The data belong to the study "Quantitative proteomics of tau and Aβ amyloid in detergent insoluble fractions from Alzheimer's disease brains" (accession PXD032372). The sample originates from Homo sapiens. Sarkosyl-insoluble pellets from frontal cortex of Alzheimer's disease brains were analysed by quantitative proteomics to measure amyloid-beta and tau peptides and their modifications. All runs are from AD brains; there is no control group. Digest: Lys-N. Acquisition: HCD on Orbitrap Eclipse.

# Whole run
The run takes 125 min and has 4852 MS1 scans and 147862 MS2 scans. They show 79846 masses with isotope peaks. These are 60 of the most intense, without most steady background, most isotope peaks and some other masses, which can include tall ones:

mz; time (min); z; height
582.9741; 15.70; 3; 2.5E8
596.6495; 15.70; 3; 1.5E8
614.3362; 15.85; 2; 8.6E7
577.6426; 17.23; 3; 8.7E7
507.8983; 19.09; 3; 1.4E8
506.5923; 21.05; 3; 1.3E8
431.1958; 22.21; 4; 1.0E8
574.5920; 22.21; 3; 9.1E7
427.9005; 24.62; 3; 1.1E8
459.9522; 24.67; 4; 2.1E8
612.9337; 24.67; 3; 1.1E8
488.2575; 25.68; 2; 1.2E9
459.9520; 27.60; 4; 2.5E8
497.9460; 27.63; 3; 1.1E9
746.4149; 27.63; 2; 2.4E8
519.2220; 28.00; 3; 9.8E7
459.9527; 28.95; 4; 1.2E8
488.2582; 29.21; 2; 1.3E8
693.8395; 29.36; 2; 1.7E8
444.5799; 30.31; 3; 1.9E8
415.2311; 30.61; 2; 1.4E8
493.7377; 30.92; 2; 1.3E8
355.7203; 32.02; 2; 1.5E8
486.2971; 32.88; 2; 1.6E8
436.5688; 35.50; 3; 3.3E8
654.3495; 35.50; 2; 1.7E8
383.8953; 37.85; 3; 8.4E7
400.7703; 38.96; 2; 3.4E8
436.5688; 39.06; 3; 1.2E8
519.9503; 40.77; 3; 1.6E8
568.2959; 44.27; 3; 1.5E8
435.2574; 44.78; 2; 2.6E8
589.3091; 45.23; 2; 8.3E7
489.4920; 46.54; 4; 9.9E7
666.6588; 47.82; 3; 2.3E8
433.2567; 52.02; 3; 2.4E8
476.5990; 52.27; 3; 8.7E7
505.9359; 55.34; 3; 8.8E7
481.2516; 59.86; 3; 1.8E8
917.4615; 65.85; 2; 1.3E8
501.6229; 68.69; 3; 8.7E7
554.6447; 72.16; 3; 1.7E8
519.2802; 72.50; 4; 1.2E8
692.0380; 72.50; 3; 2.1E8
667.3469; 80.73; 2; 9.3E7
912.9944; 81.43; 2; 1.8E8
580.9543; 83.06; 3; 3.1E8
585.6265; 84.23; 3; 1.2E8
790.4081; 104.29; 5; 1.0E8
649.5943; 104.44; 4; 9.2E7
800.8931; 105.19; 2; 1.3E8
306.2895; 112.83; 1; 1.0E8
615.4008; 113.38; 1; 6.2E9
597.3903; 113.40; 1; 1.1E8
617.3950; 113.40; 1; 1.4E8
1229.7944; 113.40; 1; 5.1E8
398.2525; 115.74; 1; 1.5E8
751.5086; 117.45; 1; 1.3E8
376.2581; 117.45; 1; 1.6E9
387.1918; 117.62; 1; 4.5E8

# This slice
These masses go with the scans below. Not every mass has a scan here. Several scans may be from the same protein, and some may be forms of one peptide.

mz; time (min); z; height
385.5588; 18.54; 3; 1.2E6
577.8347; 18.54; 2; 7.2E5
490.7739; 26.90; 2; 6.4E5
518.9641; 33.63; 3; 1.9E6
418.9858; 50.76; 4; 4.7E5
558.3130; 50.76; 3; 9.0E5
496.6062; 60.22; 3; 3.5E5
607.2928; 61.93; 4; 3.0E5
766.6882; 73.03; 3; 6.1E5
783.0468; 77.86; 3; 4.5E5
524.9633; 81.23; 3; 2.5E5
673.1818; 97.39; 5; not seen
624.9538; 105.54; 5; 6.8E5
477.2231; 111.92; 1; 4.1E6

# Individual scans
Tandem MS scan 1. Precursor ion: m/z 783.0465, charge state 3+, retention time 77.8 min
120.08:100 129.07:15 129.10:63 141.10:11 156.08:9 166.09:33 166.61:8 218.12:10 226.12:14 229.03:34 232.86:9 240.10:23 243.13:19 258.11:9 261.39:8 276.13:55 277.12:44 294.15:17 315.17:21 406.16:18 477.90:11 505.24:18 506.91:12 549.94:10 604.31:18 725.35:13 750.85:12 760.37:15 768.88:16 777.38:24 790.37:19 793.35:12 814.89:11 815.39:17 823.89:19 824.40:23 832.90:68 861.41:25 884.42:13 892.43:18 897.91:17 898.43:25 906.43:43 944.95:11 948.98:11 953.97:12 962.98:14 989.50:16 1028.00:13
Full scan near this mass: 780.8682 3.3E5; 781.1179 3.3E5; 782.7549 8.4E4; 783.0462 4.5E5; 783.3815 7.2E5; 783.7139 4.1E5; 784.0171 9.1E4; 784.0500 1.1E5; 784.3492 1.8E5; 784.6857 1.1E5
Marked peaks:
166.09 y1 +F
294.15 y2 +Q
898.43 y7
505.24 b5
604.31 b6 +V
790.37 b8 +GE
861.41 b9 +A
989.50 b10 +K
725.35 b16++
832.90 b18++ +SQ
906.43 b19++ +F
962.98 b20++ +L
276.13 y2-H2O
277.12 y2-NH3
406.16 y3-NH3
823.89 b18-H2O++
897.91 b19-NH3++
953.97 b20-H2O++
240.10 EQ-H2O internal
243.13 LE internal
258.11 EQ internal
120.08 immonium F
824.40 b18-H2O++ isotope
Peptide matches:
  KGFGDVGEAKGGSTTGSQFLEQF (99%)

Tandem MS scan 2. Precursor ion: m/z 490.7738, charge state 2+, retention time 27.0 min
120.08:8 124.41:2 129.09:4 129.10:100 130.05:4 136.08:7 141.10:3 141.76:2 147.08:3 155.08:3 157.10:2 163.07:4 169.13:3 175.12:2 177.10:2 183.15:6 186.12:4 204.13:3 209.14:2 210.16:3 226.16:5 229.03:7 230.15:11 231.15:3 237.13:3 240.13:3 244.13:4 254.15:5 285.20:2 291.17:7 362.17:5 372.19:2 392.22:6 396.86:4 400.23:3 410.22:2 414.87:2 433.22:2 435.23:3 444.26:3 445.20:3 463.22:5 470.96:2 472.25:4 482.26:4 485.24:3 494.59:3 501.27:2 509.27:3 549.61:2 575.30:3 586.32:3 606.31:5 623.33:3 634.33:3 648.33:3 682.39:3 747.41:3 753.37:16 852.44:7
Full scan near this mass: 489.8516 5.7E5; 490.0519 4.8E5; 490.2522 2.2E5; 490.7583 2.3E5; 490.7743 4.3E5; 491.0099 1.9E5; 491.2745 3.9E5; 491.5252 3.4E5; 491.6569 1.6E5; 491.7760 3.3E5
Marked peaks:
163.07 y2 +GS
291.17 y3 +K
392.22 y4 +T
606.31 y6 +DV
753.37 y7 +F
852.44 y8 +V
210.16 b2-H2O
472.25 b4-H2O
482.26 precursor-NH3++
120.08 immonium F
Peptide matches:
  KVFDVTKGS (99%)

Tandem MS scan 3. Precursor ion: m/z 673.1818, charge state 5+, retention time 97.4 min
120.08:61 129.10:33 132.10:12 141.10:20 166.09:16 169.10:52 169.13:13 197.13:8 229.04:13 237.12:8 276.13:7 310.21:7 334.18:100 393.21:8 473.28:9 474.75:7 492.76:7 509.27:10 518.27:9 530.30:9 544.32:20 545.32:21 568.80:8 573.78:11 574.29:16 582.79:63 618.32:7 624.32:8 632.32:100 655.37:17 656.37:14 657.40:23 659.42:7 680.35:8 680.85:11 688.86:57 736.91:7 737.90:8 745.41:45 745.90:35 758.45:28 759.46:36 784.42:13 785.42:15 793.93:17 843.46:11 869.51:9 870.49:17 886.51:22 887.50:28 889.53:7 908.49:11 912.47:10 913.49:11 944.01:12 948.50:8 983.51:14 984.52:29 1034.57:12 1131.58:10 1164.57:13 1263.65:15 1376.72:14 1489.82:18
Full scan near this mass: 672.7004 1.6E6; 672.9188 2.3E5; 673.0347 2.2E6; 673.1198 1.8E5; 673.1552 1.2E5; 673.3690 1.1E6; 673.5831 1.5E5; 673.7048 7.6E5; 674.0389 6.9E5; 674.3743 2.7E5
Marked peaks:
132.10 y1 +I
758.45 y13++
530.30 b9++
1263.65 b11 +GF
632.32 b11++
1376.72 b12 +I
688.86 b12++
1489.82 b13 +L
745.41 b13++
334.18 y3-H2O
887.50 b7-H2O
984.52 b8-H2O
680.35 b12-NH3++
736.91 b13-NH3++
393.21 KTY internal
120.08 immonium F
Peptide matches:
  KLKDWHPPGGFILGLWALIIMVFFKTYGI with an M+1 precursor (60%)
  something else (40%)

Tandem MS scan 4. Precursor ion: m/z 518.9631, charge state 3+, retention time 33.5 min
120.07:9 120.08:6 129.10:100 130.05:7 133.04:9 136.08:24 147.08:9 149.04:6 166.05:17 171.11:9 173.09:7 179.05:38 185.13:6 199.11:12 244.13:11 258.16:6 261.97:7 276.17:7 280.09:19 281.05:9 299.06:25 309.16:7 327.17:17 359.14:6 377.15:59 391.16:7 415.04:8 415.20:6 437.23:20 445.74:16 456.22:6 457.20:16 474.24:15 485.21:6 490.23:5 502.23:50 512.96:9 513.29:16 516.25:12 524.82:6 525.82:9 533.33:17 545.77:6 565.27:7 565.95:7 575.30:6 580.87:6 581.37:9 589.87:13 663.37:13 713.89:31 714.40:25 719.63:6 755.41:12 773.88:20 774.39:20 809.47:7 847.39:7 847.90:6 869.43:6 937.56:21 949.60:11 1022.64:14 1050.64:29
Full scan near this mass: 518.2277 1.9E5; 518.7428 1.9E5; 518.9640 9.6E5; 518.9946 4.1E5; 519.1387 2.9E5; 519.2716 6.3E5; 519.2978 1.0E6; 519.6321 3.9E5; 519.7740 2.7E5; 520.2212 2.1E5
Marked peaks:
179.05 y1 +C(cam)
280.09 y2 +T
377.15 y3 +P
490.23 y4 +I
663.37 y12++
713.89 y13++ +T
937.56 b9
533.33 b10++ +K
589.87 b11++ +I
359.14 y3-H2O
524.82 b10-NH3++
580.87 b11-H2O++
512.96 precursor-H2O+++
513.29 precursor-NH3+++
133.04 immonium C(cam)
Peptide matches:
  KTQARPVGVKIPTC(cam) (99%)

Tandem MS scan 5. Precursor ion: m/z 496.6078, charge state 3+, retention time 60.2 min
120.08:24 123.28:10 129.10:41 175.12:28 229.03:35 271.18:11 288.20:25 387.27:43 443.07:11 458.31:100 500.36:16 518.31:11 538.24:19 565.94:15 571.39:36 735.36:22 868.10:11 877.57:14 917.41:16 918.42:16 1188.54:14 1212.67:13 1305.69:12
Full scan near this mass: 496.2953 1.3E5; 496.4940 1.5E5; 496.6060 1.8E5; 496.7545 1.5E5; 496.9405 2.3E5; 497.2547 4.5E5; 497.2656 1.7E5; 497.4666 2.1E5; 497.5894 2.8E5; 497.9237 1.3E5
Marked peaks:
175.12 y1 +R
288.20 y2 +L
387.27 y3 +V
458.31 y4 +A
571.39 y5 +I
917.41 b8
271.18 y2-NH3
Peptide matches:
  KESSIENEIAVLR (90%)

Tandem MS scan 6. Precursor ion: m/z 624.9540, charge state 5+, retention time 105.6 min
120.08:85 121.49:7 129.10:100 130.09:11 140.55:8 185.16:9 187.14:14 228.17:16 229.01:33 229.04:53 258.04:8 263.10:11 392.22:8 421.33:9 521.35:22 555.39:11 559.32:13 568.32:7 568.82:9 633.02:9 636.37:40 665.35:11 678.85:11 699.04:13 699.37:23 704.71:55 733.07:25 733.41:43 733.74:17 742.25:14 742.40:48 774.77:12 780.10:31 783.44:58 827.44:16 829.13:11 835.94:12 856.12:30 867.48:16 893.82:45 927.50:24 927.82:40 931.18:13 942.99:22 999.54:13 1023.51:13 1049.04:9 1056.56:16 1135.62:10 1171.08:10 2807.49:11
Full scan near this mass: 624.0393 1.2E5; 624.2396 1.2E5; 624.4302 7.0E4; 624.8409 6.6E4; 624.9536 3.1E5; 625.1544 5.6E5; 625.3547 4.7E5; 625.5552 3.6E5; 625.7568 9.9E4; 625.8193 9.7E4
Marked peaks:
521.35 y4
636.37 y5 +D
783.44 y6 +F
392.22 y6++
856.12 y21+++
893.82 y22+++ +L
927.50 y23+++ +T
228.17 b2 +KV
555.39 b5 +LTL
999.54 b17++
1056.56 b18++ +N
704.71 b18+++
742.40 b19+++ +I
780.10 b20+++ +L
829.13 b21+++ +F
867.48 b22+++ +D
129.10 y1-H2O
130.09 y1-NH3
263.10 FD internal
120.08 immonium F
Peptide matches:
  KVLTLSDDLERTIEERVNILFDFVKK (90%)

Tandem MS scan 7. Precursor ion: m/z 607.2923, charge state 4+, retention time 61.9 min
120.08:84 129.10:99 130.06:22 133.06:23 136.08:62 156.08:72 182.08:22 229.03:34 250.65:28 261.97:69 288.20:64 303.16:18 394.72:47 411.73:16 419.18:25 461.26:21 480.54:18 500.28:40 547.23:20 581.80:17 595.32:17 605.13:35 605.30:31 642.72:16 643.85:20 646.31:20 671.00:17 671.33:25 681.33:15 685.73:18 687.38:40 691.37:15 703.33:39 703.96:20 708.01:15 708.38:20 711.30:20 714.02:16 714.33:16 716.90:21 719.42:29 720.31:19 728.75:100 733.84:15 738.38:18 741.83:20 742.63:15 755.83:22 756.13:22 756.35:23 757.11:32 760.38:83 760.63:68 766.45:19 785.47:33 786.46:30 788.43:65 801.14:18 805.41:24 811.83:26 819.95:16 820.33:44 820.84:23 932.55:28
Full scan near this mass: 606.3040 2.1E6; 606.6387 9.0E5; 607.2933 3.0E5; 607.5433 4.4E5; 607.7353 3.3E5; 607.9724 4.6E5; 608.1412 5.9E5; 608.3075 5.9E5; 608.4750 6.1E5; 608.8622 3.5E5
Marked peaks:
129.10 b2++ +KK
581.80 b9++
646.31 b10++ +E
703.33 b11++ +N
120.08 immonium F
Peptide matches:
  KKFVLC(cam)PEC(cam)ENPETDLHVNP (60%)
  something else (40%)
Probably co-isolated: KLTLDTIFVPNTGKKSG (3+, m/z 607.02): y7 691.37, b7 785.47, y8 788.43, b8 932.55

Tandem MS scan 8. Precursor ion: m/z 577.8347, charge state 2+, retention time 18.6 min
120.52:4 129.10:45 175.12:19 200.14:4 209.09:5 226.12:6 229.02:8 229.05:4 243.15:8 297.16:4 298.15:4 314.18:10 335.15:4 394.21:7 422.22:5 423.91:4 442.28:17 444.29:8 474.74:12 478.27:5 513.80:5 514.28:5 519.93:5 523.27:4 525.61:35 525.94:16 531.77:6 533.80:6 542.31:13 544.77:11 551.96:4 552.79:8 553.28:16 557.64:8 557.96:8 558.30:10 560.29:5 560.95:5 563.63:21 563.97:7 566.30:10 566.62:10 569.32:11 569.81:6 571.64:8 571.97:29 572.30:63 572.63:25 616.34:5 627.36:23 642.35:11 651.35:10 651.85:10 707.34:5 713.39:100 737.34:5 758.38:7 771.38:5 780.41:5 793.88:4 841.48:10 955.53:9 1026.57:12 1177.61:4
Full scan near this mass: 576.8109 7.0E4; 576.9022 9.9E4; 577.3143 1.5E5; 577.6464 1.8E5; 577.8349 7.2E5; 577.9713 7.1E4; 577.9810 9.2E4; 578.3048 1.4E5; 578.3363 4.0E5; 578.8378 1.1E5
Marked peaks:
444.29 y4
616.34 y6 +GD
713.39 y7 +P
841.48 y8 +K
955.53 y9 +N
478.27 y9++
1026.57 y10 +A
513.80 y10++
200.14 b2 +KA
314.18 b3 +N
442.28 b4 +K
297.16 b3-NH3
569.32 precursor-NH3++
Peptide matches:
  KANKPGDVVRA (99%)

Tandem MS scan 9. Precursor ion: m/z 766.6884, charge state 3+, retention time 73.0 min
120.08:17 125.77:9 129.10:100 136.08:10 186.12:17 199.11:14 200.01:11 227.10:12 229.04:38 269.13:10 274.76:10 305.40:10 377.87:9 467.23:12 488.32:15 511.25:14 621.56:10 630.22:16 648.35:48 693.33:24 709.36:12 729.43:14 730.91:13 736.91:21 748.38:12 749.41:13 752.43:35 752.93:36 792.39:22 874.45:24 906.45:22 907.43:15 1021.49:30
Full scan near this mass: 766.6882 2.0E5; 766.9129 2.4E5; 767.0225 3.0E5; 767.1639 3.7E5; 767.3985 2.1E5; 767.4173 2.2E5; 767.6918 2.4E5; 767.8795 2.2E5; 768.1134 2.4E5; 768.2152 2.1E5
Marked peaks:
1021.49 y9
511.25 y9++
488.32 b4
648.35 b5 +C(cam)
874.45 b7 +PE
907.43 y8-NH3
630.22 PEC(cam)EN internal
120.08 immonium F
Peptide matches:
  KFVLC(cam)PEC(cam)ENPETDLHVNP (60%)
  something else (40%)

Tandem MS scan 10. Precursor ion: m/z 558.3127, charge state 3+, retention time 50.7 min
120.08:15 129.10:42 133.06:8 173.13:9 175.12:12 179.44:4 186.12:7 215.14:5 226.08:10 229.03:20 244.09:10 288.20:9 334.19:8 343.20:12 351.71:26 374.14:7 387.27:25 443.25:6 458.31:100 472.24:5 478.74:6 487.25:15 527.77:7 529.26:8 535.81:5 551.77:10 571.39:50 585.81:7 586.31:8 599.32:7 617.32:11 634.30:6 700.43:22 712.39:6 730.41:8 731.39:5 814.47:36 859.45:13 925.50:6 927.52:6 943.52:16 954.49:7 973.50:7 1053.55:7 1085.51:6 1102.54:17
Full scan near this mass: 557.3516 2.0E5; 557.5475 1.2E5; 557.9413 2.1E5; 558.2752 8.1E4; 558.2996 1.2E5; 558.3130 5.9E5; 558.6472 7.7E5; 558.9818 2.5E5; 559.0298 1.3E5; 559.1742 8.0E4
Compared with scan 5, the neutral mass is about 185.11 Da heavier. Recurring here: scan 5's y1, y2, y3, y4 and y5. Moved by the same mass: scan 5's b8 to 1102.54 (b10 here).
Marked peaks:
175.12 y1 +R
288.20 y2 +L
387.27 y3 +V
458.31 y4 +A
571.39 y5 +I
700.43 y6 +E
814.47 y7 +N
943.52 y8 +E
186.12 b2 +KG
617.32 b6
730.41 b7 +I
859.45 b8 +E
973.50 b9 +N
487.25 b9++
1102.54 b10 +E
551.77 b10++
925.50 y8-H2O
599.32 b6-H2O
712.39 b7-H2O
478.74 b9-NH3++
1085.51 b10-NH3
226.08 EN-H2O internal
244.09 EN internal
Peptide matches:
  KGKESSIENEIAVLR (99%)

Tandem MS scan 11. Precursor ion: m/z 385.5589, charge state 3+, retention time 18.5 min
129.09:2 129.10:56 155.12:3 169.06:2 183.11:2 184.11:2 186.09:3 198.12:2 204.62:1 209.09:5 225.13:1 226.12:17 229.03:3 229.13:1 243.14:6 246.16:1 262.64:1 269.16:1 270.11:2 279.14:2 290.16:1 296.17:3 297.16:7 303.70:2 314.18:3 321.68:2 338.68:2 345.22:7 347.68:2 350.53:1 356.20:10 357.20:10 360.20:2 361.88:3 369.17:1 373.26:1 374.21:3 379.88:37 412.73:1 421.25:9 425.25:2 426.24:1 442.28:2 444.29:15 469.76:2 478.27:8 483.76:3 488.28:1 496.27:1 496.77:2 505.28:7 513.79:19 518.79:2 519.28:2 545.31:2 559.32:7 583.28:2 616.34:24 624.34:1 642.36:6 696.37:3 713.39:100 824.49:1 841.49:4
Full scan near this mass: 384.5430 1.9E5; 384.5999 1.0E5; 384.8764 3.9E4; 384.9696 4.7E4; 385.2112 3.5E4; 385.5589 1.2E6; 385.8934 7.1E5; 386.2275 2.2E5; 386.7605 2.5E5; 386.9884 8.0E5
Same neutral mass as scan 8, in a different charge state and at about the same time. Shared peaks include scan 8's b3, b4, y4, y6, y7, y8, y9++ and y10++.
Marked peaks:
246.16 y2 +RA
345.22 y3 +V
444.29 y4 +V
559.32 y5 +D
616.34 y6 +G
713.39 y7 +P
357.20 y7++
841.49 y8 +K
421.25 y8++
478.27 y9++ +N
513.79 y10++ +A
314.18 b3 +KAN
442.28 b4 +K
229.13 y2-NH3
696.37 y7-NH3
412.73 y8-NH3++
469.76 y9-NH3++
505.28 y10-NH3++
183.11 b2-NH3
296.17 b3-H2O
297.16 b3-NH3
425.25 b4-NH3
290.16 b6-NH3++
347.68 b7-NH3++
379.88 precursor-NH3+++
186.09 AN internal
243.14 NK internal
270.11 PGD internal
369.17 PGDV internal
Peptide matches:
  KANKPGDVVRA (99%)

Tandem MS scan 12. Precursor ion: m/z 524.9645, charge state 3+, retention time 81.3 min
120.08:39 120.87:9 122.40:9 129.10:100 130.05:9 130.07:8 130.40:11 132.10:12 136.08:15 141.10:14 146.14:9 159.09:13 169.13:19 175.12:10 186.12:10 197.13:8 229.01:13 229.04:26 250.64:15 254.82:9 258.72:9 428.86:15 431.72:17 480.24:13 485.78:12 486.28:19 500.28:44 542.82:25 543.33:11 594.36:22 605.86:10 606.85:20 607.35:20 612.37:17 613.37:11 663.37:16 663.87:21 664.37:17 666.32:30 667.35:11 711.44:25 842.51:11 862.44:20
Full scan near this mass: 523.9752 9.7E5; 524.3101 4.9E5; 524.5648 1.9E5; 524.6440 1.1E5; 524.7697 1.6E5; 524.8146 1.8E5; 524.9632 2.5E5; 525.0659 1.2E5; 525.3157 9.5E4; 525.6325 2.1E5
Marked peaks:
480.24 y4
666.32 y5 +W
862.44 y7 +PV
431.72 y7++
612.37 b6
711.44 b7 +V
130.05 y1-H2O
594.36 b6-H2O
120.08 immonium F
159.09 immonium W
Peptide matches:
  KSLPVSVPVWGFKE (90%)

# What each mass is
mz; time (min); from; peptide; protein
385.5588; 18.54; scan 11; KANKPGDVVRA; LAP3
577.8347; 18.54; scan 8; KANKPGDVVRA; LAP3
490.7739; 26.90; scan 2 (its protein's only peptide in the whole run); KVFDVTKGS; PGRMC2 (rests on one peptide)
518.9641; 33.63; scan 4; KTQARPVGVKIPTC(cam); AHSA1
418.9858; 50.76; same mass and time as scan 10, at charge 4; KGKESSIENEIAVLR; CAMK1D
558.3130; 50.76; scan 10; KGKESSIENEIAVLR; CAMK1D
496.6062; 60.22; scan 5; KESSIENEIAVLR; CAMK1D
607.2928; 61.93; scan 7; KKFVLC(cam)PEC(cam)ENPETDLHVNP (uncertain); EIF5, if the peptide is right
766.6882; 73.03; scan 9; KFVLC(cam)PEC(cam)ENPETDLHVNP (uncertain); EIF5, if the peptide is right
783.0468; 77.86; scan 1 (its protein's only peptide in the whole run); KGFGDVGEAKGGSTTGSQFLEQF; UBAP2L (rests on one peptide)
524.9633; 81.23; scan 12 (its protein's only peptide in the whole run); KSLPVSVPVWGFKE; AKT1S1 (rests on one peptide)
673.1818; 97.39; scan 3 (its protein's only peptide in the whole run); KLKDWHPPGGFILGLWALIIMVFFKTYGI with an M+1 precursor (uncertain); PIGK, if the peptide is right (rests on one peptide)
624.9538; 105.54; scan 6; KVLTLSDDLERTIEERVNILFDFVKK; EIF5
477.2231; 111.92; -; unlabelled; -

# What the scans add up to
- Scans 5 and 10: 2 peptides of Calcium/calmodulin-dependent protein kinase type 1D (CAMK1D, Q8IU85). These scans cover residues 60-74 of its 385 residues.